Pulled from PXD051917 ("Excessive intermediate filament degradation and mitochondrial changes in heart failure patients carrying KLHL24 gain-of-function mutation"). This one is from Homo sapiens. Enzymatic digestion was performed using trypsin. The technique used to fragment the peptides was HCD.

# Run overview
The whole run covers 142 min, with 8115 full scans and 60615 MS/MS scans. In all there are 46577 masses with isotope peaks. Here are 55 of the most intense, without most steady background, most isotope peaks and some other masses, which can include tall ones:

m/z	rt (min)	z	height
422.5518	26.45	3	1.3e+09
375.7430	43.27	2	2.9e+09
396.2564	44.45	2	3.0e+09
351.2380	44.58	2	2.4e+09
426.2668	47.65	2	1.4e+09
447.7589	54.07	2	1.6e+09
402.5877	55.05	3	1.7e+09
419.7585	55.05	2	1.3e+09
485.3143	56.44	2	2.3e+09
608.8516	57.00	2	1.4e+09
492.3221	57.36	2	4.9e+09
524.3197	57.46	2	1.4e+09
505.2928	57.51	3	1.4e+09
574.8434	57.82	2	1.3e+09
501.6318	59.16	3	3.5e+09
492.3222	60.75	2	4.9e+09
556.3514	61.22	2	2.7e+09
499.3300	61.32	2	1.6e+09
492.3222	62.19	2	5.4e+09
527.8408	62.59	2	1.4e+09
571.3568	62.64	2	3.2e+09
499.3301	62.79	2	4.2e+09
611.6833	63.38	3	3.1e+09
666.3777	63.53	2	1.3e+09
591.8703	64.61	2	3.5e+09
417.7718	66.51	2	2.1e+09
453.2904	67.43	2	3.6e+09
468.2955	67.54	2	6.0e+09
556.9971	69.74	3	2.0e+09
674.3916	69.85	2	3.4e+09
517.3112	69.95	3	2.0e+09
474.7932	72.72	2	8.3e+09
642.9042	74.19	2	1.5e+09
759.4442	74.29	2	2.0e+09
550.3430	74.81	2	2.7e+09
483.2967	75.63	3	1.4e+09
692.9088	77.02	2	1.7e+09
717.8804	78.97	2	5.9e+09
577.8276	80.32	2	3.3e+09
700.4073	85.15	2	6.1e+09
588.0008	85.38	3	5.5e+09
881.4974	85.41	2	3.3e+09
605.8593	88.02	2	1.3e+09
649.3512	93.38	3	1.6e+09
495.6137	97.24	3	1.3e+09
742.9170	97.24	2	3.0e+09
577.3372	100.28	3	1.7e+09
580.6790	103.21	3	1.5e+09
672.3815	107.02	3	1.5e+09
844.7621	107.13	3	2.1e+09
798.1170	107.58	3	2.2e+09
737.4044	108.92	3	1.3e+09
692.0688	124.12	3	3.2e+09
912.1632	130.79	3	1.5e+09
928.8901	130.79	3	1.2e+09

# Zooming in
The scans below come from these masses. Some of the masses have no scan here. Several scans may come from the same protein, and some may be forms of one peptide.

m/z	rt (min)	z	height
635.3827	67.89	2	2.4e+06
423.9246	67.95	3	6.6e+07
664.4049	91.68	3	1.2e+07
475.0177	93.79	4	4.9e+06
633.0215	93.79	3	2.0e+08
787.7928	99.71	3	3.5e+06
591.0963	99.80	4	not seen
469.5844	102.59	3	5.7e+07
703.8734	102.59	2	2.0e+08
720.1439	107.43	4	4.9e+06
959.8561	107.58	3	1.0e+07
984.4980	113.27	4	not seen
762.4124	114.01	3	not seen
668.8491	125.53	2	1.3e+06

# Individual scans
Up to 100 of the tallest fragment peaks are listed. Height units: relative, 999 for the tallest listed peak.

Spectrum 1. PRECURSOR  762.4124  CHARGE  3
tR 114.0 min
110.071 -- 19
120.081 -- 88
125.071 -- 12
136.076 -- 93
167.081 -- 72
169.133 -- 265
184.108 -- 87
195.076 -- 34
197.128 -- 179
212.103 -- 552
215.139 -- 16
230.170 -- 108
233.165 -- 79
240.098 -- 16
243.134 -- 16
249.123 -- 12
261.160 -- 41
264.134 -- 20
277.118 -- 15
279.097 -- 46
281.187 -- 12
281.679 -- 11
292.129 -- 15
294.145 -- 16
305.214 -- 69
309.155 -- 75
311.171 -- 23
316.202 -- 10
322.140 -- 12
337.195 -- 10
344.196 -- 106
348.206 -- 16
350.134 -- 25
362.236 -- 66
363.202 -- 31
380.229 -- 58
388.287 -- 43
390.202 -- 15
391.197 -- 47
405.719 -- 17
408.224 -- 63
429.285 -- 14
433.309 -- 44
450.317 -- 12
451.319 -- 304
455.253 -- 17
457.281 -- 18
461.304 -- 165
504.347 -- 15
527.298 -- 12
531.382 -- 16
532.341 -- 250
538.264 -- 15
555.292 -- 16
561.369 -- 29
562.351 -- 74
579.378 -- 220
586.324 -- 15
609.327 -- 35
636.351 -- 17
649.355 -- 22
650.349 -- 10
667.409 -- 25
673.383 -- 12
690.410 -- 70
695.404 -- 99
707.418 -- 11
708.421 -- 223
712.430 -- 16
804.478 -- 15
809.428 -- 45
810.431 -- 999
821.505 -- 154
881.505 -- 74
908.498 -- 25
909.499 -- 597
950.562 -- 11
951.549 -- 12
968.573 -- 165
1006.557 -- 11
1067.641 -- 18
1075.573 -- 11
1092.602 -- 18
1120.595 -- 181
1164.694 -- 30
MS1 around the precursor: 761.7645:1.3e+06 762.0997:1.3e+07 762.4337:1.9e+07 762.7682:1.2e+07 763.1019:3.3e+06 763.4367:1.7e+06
Candidate peptides: not identified
Seems to contain ions of: [TMTpro]-GVAYDVPNPVFLEQK[TMTpro] (3+, m/z 762.10): y1 451.319, b2 461.304, b3 532.341, y2 579.378, b4 695.404, y3 708.421, b5 810.431, y4 821.505, b6 909.499, y5 968.573, b7 1006.557, y6 1067.641, b8 1120.595, y7 1164.694

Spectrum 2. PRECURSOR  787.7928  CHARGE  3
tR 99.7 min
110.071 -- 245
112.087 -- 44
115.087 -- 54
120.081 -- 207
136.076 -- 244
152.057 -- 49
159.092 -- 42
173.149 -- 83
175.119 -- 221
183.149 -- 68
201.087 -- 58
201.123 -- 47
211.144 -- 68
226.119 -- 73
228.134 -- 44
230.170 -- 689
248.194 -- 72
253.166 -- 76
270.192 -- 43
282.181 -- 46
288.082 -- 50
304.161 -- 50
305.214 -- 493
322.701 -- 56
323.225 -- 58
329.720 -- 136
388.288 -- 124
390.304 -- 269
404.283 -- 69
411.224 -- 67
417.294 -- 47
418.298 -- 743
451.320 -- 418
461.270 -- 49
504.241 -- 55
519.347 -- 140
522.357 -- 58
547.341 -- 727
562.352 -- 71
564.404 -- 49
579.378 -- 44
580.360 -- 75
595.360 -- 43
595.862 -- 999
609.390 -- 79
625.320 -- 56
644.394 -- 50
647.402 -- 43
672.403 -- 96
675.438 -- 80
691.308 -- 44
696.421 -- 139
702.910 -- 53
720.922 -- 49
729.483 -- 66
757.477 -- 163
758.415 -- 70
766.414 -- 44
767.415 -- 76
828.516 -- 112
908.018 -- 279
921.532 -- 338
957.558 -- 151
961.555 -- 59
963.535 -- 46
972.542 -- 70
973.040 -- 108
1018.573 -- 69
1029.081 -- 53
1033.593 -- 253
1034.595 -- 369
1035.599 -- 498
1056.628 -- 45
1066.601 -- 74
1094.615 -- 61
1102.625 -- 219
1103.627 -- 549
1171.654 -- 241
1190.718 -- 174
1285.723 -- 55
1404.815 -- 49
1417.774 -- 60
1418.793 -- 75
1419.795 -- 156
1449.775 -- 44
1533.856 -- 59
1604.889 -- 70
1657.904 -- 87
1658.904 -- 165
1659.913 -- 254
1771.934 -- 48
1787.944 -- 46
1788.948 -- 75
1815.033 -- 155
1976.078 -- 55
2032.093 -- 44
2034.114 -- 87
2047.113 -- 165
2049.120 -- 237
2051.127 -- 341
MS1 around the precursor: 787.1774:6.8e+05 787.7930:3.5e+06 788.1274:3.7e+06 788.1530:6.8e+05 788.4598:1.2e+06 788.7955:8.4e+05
Candidate peptides:
1) [TMTpro]-LEPLAEVDLRPQSSAK[TMTpro], 0.99
Source protein: Tubulin-specific chaperone cofactor E-like protein (TBCEL, Q5QJ74)
Interpreted peaks:
451.320	y1
522.357	y2
609.390	y3
696.421	y4
921.532	y6
461.270	y6 2+
1190.718	y8
595.862	y8 2+
1404.815	y10
702.910	y10 2+
1533.856	y11
1604.889	y12
1815.033	y14
908.018	y14 2+
972.542	y15 2+
418.298	b1
547.341	b2
644.394	b3
757.477	b4
828.516	b5
957.558	b6
1056.628	b7
1171.654	b8
720.922	b10 2+
253.166	y2-NH3 2+
963.535	y15-H2O 2+
390.304	a1
519.347	a2
729.483	a4
183.149	int(PL-CO)
201.087	int(AE)
211.144	int(PL)
226.119	int(PQ)
270.192	int(LR)
282.181	int(PLA)
411.224	int(EPLA)
625.320	int(PLAEVD)
112.087	imm. R-NH3
305.214	cleaved tag
973.040	y15 2+ isotope

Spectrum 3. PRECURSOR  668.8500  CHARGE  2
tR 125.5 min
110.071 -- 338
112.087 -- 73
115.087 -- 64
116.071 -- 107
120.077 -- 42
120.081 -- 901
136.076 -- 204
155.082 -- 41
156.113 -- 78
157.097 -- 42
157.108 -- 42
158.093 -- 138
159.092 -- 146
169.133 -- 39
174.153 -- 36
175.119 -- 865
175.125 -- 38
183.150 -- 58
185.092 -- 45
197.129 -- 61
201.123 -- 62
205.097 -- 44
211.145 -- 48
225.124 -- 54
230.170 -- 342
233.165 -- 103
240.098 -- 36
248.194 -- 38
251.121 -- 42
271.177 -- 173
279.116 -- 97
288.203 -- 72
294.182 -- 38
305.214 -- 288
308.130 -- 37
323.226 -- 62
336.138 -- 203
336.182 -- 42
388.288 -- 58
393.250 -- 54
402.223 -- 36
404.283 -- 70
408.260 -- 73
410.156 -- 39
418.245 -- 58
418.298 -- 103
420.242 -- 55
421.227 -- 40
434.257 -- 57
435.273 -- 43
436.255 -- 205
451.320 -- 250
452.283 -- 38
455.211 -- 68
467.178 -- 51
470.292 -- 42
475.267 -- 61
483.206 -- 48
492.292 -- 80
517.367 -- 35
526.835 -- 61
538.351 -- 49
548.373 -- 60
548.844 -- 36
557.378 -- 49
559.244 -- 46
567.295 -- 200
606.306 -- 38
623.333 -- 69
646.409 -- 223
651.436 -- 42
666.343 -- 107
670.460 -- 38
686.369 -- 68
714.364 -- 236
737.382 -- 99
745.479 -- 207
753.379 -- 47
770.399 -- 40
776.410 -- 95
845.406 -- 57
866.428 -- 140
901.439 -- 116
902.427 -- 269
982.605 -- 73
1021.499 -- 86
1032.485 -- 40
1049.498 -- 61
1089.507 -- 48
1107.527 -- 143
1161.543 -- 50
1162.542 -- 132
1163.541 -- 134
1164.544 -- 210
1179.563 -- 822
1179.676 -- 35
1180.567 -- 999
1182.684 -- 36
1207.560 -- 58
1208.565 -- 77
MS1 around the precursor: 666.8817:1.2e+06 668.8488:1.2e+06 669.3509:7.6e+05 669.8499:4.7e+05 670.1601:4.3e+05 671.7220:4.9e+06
Candidate peptides:
1) [TMTpro]-MMFMGFIR, 0.99
Source protein: Peroxiredoxin-like 2A (PRXL2A, Q9BRX8)
Interpreted peaks:
175.119	y1
288.203	y2
435.273	y3
492.292	y4
623.333	y5
770.399	y6
901.439	y7
436.255	b1
567.295	b2
714.364	b3
845.406	b4
902.427	b5
1049.498	b6
157.108	y1-H2O
158.093	y1-NH3
271.177	y2-NH3
418.245	y3-NH3
475.267	y4-NH3
606.306	y5-NH3
753.379	y6-NH3
408.260	a1
686.369	a3
1021.499	a6
336.138	int(FMG)
410.156	int(MFM)
467.178	int(MFMG)
483.206	int(FMGF)
112.087	imm. R-NH3
120.081	imm. F
305.214	cleaved tag

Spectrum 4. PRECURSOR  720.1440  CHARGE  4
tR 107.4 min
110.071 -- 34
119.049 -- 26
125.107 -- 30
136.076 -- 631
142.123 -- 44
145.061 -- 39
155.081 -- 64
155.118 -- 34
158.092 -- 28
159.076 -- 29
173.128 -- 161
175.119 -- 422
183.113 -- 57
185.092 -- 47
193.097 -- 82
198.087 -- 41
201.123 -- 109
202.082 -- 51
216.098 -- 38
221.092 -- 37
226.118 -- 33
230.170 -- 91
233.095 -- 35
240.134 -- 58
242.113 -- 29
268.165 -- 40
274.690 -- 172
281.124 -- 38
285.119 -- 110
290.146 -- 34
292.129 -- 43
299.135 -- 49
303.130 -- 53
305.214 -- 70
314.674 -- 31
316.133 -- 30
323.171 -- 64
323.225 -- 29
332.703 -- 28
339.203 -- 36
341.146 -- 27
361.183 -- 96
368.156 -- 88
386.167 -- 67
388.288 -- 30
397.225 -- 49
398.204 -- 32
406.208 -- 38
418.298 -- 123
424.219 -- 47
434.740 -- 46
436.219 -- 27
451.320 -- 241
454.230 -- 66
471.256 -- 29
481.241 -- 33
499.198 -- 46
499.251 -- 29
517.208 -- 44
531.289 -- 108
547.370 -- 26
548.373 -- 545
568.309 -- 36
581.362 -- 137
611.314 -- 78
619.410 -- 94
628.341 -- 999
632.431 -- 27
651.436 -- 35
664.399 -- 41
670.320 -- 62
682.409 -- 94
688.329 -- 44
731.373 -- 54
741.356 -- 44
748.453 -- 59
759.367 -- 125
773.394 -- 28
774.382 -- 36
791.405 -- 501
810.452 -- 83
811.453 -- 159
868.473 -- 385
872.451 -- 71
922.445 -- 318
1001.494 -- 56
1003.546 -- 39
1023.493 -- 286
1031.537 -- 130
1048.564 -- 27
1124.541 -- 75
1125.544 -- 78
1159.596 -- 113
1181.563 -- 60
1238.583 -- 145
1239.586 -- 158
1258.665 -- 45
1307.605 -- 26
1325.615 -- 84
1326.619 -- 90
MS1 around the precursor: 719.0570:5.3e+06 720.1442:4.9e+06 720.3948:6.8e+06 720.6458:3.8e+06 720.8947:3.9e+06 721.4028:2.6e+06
Candidate peptides:
1) [TMTpro]-LYTEGYQVPPGATYTAIEAPK[TMTpro], 0.99
Source protein: NADH dehydrogenase [ubiquinone] iron-sulfur protein 2, mitochondrial (NDUFS2, O75306)
Interpreted peaks:
451.320	y1
548.373	y2
274.690	y2 2+
619.410	y3
748.453	y4
810.452	y13 2+
418.298	b1
581.362	b2
682.409	b3
811.453	b4
868.473	b5
1031.537	b6
1159.596	b7
1258.665	b8
664.399	b3-H2O
1003.546	a6
226.118	int(PGA)
323.171	int(PPGA)
424.219	int(PPGAT)
136.076	imm. Y
305.214	cleaved tag

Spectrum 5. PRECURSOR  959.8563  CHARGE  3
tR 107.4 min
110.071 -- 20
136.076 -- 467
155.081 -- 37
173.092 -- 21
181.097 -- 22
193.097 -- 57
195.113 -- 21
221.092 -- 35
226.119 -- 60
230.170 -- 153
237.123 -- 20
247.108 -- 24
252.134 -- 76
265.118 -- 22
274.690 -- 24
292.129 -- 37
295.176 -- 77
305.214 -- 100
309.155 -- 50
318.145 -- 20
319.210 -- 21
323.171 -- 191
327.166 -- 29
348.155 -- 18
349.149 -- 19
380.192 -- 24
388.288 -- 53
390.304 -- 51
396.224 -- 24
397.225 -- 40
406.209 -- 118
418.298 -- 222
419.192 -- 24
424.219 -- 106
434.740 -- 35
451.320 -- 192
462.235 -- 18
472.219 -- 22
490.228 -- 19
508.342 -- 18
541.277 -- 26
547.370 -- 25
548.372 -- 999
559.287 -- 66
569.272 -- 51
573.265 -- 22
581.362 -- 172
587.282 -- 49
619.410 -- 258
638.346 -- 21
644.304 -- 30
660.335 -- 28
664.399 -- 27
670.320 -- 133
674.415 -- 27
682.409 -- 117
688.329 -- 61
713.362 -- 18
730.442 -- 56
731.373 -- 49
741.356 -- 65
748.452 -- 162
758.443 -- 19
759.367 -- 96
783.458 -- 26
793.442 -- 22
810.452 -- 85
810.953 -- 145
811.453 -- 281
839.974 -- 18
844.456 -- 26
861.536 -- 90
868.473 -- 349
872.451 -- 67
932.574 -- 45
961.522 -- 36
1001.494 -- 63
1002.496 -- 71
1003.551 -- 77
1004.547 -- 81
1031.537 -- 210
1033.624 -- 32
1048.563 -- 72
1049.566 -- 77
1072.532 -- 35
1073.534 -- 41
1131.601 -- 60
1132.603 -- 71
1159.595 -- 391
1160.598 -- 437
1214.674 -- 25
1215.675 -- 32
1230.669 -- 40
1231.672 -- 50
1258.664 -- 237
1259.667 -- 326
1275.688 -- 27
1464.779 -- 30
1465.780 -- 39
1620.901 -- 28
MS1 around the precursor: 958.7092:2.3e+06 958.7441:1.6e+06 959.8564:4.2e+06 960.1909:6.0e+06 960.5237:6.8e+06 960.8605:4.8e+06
Same neutral mass as scan 4, at another charge and at about the same time. The peaks in common include scan 4's b7, b8, y1, y2, y2 2+, y3, y4 and y13 2+.
Candidate peptides:
1) [TMTpro]-LYTEGYQVPPGATYTAIEAPK[TMTpro], 0.99
Source protein: NADH dehydrogenase [ubiquinone] iron-sulfur protein 2, mitochondrial (NDUFS2, O75306)
Interpreted peaks:
451.320	y1
548.372	y2
274.690	y2 2+
619.410	y3
748.452	y4
861.536	y5
932.574	y6
1033.624	y7
810.452	y13 2+
418.298	b1
581.362	b2
682.409	b3
811.453	b4
868.473	b5
1031.537	b6
1159.595	b7
1258.664	b8
730.442	y4-H2O
664.399	b3-H2O
793.442	b4-H2O
390.304	a1
783.458	a4
1131.601	a7
1230.669	a8
155.081	int(PG)
173.092	int(AT)
193.097	int(GY-CO)
195.113	int(PP)
221.092	int(GY)
226.119	int(PGA)
237.123	int(YT-CO)
247.108	int(YT-H2O)
252.134	int(PPG)
265.118	int(YT)
292.129	int(YQ)
323.171	int(PPGA)
327.166	int(PGAT)
349.149	int(GYQ)
424.219	int(PPGAT)
490.228	int(PGATY)
587.282	int(PPGATY)
136.076	imm. Y
305.214	cleaved tag
810.953	y13 2+ isotope
1132.603	a7 isotope
1160.598	b7 isotope
1231.672	a8 isotope
1259.667	b8 isotope

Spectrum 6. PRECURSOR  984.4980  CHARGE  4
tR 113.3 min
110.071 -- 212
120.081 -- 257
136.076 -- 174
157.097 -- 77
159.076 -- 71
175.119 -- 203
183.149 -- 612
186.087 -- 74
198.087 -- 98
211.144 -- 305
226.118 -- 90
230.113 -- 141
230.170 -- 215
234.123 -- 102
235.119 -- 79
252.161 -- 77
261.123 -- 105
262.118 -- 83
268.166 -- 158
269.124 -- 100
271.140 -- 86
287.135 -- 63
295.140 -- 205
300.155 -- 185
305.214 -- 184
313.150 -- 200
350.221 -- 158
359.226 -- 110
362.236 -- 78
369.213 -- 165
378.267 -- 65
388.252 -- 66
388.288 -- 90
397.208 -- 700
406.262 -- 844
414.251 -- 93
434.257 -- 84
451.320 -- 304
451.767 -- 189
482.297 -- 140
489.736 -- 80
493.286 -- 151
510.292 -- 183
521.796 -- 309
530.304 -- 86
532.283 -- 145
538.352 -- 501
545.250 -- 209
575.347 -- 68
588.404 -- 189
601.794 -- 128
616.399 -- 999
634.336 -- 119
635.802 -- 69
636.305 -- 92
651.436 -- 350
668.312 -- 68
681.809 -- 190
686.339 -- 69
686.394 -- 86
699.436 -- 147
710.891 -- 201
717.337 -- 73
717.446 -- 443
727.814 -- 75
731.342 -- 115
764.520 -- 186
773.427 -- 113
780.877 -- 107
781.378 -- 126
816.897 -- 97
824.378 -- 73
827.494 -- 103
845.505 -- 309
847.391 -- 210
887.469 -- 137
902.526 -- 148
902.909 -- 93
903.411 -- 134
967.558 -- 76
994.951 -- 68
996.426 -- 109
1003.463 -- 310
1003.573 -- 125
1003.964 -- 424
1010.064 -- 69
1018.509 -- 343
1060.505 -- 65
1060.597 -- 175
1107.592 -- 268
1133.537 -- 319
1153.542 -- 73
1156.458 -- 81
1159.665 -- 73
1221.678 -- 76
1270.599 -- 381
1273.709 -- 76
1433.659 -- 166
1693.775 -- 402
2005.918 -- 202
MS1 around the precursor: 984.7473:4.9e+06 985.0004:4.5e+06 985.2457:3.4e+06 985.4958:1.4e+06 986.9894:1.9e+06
Candidate peptides:
1) [TMTpro]-TPITQGTGVNFPIGEIPSQPYYHDMNSGVNLQR, 0.99
Source protein: Nuclear factor 1 B-type (NFIB, O00712)
Interpreted peaks:
175.119	y1
530.304	y4
686.394	y6
773.427	y7
887.469	y8
1018.509	y9
1133.537	y10
1270.599	y11
635.802	y11 2+
1433.659	y12
717.337	y12 2+
1693.775	y14
847.391	y14 2+
2005.918	y17
1003.463	y17 2+
406.262	b1
616.399	b3
717.446	b4
845.505	b5
902.526	b6
1003.573	b7
1060.597	b8
1159.665	b9
1273.709	b10
902.909	y15-NH3 2+
994.951	y17-NH3 2+
699.436	b4-H2O
827.494	b5-H2O
378.267	a1
588.404	a3
157.097	int(GV)
159.076	int(GT)
183.149	int(PI-CO)
186.087	int(QG)
211.144	int(PI)
226.118	int(QP)
230.113	int(TQ)
234.123	int(NF-CO)
261.123	int(PY)
262.118	int(NF)
268.166	int(PIG)
269.124	int(TQG-H2O)
271.140	int(GVN)
287.135	int(TQG)
295.140	int(PSQ-H2O)
300.155	int(IGE)
313.150	int(PSQ)
397.208	int(PIGE)
510.292	int(PIGEI)
110.071	imm. H
120.081	imm. F
136.076	imm. Y
305.214	cleaved tag
636.305	y11 2+ isotope
903.411	y15-NH3 2+ isotope
1003.964	y17 2+ isotope

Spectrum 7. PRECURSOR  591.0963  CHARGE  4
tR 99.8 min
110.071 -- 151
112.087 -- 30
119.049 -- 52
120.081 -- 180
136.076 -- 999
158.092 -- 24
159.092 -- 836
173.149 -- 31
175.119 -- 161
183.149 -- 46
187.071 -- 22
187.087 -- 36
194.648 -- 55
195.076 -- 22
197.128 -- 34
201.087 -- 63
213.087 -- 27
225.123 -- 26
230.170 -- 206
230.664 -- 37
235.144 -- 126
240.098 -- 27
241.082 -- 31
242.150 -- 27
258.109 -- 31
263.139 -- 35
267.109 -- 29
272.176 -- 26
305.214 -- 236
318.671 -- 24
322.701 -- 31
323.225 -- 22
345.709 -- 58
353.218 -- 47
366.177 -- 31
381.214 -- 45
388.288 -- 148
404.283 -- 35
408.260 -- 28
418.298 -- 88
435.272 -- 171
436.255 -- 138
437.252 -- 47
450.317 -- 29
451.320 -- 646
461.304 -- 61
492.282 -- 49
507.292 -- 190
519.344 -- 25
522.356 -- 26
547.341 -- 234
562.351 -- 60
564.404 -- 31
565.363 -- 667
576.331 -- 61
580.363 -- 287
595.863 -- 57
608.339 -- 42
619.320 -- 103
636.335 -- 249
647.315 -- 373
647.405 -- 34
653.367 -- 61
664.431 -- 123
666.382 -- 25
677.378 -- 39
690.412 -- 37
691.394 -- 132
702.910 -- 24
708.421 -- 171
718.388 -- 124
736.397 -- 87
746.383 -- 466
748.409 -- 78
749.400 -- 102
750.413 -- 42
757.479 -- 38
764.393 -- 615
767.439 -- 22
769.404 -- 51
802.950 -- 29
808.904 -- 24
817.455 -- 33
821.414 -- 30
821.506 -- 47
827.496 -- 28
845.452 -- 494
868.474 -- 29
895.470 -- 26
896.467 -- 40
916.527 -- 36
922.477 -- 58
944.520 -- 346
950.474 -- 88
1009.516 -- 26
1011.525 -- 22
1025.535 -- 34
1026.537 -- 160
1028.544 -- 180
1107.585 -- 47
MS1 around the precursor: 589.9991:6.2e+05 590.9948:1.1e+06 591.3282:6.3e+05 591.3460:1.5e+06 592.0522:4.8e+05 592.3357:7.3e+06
Same neutral mass as scan 2, in a different charge state and at about the same time. Shared peaks include that scan's b1, b2, b4, y1, y2, y8 2+ and y10 2+.
Candidate peptides:
1) [TMTpro]-LEPLAEVDLRPQSSAK[TMTpro], 0.90
Source protein: Tubulin-specific chaperone cofactor E-like protein (TBCEL, Q5QJ74)
Interpreted peaks:
451.320	y1
522.356	y2
595.863	y8 2+
702.910	y10 2+
767.439	y11 2+
802.950	y12 2+
418.298	b1
547.341	b2
757.479	b4
868.474	b13-NH3 2+
519.344	a2
112.087	imm. R-NH3
305.214	cleaved tag

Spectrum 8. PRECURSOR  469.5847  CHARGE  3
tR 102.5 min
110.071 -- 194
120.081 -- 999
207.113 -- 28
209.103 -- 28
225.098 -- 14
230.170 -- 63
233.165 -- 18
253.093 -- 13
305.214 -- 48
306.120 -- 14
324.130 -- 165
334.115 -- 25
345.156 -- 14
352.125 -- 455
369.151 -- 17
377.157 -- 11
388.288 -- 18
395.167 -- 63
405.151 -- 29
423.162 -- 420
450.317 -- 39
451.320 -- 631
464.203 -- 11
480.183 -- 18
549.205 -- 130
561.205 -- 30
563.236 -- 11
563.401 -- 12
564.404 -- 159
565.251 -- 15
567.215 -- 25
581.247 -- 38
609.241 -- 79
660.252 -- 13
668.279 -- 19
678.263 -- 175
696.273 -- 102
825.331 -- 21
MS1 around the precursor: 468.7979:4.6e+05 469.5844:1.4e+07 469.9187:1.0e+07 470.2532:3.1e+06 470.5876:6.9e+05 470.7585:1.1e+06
Candidate peptides:
1) [Acetyl]-GDHAWSFLK[TMTpro], 0.99
Source protein: ADP/ATP translocase 1 (SLC25A4, P12235)
Interpreted peaks:
451.320	y1
564.404	y2
352.125	b3
423.162	b4
609.241	b5
696.273	b6
334.115	b3-H2O
405.151	b4-H2O
678.263	b6-H2O
825.331	b7-H2O
324.130	a3
395.167	a4
581.247	a5
668.279	a6
209.103	int(HA)
225.098	int(DH-CO)
253.093	int(DH)
345.156	int(AWS)
110.071	imm. H
120.081	imm. F
305.214	cleaved tag

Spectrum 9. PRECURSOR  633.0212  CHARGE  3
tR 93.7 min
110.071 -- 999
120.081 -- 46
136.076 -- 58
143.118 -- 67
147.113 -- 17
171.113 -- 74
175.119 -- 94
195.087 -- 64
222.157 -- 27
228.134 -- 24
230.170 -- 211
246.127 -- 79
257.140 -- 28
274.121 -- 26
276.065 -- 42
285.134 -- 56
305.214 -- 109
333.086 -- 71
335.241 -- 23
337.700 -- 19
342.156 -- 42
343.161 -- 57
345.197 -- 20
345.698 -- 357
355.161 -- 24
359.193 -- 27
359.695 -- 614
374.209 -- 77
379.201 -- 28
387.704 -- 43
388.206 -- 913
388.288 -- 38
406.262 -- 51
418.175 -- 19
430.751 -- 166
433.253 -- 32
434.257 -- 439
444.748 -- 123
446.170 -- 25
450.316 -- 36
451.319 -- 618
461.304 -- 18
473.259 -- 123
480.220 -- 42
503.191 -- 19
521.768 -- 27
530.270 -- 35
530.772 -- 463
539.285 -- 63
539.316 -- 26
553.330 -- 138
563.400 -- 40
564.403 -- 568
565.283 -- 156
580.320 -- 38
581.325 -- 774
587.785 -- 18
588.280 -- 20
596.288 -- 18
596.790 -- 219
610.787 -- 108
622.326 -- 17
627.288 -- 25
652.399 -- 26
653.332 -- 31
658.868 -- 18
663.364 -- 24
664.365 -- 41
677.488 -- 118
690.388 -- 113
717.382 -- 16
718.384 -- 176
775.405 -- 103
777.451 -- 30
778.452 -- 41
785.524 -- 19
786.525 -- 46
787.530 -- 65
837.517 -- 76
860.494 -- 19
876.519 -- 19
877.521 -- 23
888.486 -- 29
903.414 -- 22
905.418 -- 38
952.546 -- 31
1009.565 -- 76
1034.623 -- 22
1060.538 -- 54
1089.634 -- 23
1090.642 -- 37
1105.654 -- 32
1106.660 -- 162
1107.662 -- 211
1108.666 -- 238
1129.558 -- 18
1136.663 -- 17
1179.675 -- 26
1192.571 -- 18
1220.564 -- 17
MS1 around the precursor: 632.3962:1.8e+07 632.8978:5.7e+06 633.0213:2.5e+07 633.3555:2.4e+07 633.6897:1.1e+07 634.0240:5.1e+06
Candidate peptides:
1) [TMTpro]-EFHGLGDC[Carbamidomethyl]IIK[TMTpro], 0.99
Source protein: ADP/ATP translocase 1 (SLC25A4, P12235)
Interpreted peaks:
451.319	y1
564.403	y2
677.488	y3
837.517	y4
952.546	y5
1009.565	y6
1179.675	y8
658.868	y9 2+
434.257	b1
581.325	b2
718.384	b3
359.695	b3 2+
775.405	b4
388.206	b4 2+
888.486	b5
444.748	b5 2+
473.259	b6 2+
1060.538	b7
530.772	b7 2+
1220.564	b8
610.787	b8 2+
379.201	b4-H2O 2+
521.768	b7-H2O 2+
406.262	a1
553.330	a2
690.388	a3
860.494	a5
1192.571	a8
143.118	int(GL-CO)
171.113	int(GL)
195.087	int(HG)
228.134	int(GLG)
246.127	int(C[Carbamidomethyl]I-CO)
257.140	int(FH-CO)
274.121	int(C[Carbamidomethyl]I)
276.065	int(DC[Carbamidomethyl])
285.134	int(FH)
333.086	int(GDC[Carbamidomethyl])
342.156	int(FHG)
343.161	int(GLGD)
446.170	int(LGDC[Carbamidomethyl])
110.071	imm. H
120.081	imm. F
305.214	cleaved tag

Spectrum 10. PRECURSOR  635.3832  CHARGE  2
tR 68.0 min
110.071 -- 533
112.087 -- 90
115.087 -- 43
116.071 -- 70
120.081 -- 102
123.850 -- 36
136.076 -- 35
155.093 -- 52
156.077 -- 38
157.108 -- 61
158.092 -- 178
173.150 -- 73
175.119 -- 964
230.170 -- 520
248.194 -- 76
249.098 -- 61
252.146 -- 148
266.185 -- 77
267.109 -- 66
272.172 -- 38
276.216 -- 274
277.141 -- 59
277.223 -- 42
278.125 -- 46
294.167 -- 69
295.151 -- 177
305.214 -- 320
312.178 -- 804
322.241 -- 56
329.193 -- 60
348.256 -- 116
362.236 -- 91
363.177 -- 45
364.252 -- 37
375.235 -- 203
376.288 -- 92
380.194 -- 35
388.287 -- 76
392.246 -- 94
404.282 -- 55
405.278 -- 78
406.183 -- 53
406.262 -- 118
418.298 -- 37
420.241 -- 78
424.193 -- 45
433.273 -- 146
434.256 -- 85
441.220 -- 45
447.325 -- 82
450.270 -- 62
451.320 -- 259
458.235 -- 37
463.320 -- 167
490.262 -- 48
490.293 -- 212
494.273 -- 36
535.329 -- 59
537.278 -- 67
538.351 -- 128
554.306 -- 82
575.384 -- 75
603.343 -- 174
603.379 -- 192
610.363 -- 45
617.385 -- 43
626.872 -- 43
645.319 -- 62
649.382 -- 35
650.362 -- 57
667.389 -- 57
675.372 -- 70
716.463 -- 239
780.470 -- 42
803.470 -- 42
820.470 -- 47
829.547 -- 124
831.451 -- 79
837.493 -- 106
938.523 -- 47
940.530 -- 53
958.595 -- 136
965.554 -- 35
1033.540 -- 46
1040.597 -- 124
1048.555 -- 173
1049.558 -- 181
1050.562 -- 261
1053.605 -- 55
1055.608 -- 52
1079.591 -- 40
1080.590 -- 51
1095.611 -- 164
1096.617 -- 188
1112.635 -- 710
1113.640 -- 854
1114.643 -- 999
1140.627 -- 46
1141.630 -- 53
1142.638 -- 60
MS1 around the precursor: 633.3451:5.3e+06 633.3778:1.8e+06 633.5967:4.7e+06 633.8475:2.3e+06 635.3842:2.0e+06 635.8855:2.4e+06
Candidate peptides:
1) [TMTpro]-QGILLEHR, 0.99
Source protein: Peroxiredoxin-like 2A (PRXL2A, Q9BRX8)
Interpreted peaks:
175.119	y1
312.178	y2
441.220	y3
554.306	y4
667.389	y5
780.470	y6
837.493	y7
433.273	b1
490.293	b2
603.379	b3
716.463	b4
829.547	b5
958.595	b6
157.108	y1-H2O
158.092	y1-NH3
294.167	y2-H2O
295.151	y2-NH3
424.193	y3-NH3
537.278	y4-NH3
649.382	y5-H2O
650.362	y5-NH3
820.470	y7-NH3
405.278	a1
575.384	a3
626.872	precursor-NH3 2+
380.194	int(LEH)
110.071	imm. H
112.087	imm. R-NH3
305.214	cleaved tag

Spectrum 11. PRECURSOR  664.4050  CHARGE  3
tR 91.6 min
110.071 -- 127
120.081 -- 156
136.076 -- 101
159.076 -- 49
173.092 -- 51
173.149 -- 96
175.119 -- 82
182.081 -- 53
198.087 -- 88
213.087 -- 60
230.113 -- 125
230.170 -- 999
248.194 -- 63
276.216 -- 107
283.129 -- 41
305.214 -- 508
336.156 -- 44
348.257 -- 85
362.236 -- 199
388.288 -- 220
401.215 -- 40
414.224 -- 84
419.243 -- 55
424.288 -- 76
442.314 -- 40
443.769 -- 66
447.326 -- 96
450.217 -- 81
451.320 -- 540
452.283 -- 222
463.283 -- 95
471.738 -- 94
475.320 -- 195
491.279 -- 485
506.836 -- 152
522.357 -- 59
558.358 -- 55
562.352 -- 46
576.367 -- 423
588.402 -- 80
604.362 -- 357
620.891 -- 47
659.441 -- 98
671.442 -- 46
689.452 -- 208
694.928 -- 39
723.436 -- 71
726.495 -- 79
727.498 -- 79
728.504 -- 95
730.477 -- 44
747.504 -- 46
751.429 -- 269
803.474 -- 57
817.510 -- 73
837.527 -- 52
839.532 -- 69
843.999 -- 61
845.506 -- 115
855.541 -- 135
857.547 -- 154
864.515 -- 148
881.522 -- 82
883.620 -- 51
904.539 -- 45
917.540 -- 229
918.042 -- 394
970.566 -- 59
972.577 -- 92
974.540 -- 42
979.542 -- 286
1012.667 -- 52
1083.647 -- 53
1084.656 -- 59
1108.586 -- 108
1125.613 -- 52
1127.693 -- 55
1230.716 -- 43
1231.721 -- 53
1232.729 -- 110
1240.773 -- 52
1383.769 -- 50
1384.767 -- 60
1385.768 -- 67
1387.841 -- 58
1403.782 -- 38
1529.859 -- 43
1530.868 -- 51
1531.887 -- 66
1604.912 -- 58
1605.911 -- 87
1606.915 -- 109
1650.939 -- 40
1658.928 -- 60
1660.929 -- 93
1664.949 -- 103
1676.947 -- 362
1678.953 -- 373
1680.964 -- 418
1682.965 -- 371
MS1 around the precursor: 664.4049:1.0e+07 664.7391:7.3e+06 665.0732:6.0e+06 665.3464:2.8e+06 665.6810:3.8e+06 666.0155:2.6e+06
Candidate peptides:
1) [TMTpro]-GEIFLDEK[TMTpro]K[TMTpro], 0.99
Source protein: Peroxiredoxin-like 2A (PRXL2A, Q9BRX8)
Interpreted peaks:
451.320	y1
883.620	y2
442.314	y2 2+
1012.667	y3
506.836	y3 2+
1127.693	y4
1240.773	y5
620.891	y5 2+
1387.841	y6
362.236	b1
491.279	b2
604.362	b3
751.429	b4
864.515	b5
979.542	b6
1108.586	b7
463.283	a2
576.367	a3
723.436	a4
120.081	imm. F
305.214	cleaved tag

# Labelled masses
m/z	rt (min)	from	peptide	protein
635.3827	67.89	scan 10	[TMTpro]-QGILLEHR	PRXL2A
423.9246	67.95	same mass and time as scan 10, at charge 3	[TMTpro]-QGILLEHR	PRXL2A
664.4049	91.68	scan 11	[TMTpro]-GEIFLDEK[TMTpro]K[TMTpro]	PRXL2A
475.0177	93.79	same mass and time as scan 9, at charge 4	[TMTpro]-EFHGLGDC[Carbamidomethyl]IIK[TMTpro]	SLC25A4
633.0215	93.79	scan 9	[TMTpro]-EFHGLGDC[Carbamidomethyl]IIK[TMTpro]	SLC25A4
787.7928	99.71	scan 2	[TMTpro]-LEPLAEVDLRPQSSAK[TMTpro]	TBCEL
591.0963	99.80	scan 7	[TMTpro]-LEPLAEVDLRPQSSAK[TMTpro]	TBCEL
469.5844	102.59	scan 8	[Acetyl]-GDHAWSFLK[TMTpro]	SLC25A4
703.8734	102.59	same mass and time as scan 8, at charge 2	[Acetyl]-GDHAWSFLK[TMTpro]	SLC25A4
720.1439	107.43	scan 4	[TMTpro]-LYTEGYQVPPGATYTAIEAPK[TMTpro]	NDUFS2
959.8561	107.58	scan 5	[TMTpro]-LYTEGYQVPPGATYTAIEAPK[TMTpro]	NDUFS2
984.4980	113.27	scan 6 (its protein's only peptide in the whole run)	[TMTpro]-TPITQGTGVNFPIGEIPSQPYYHDMNSGVNLQR	NFIB (rests on one peptide)
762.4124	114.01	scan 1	unknown	-
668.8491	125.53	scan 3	[TMTpro]-MMFMGFIR	PRXL2A

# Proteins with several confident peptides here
- Scans 3, 10 and 11: 3 peptides of Peroxiredoxin-like 2A (PRXL2A, Q9BRX8). These scans cover residues 130-138, 148-155 and 192-199 of its 229 residues.
- Scans 8 and 9: 2 peptides of ADP/ATP translocase 1 (SLC25A4, P12235). These scans cover residues 2-10 and 153-163 of its 298 residues.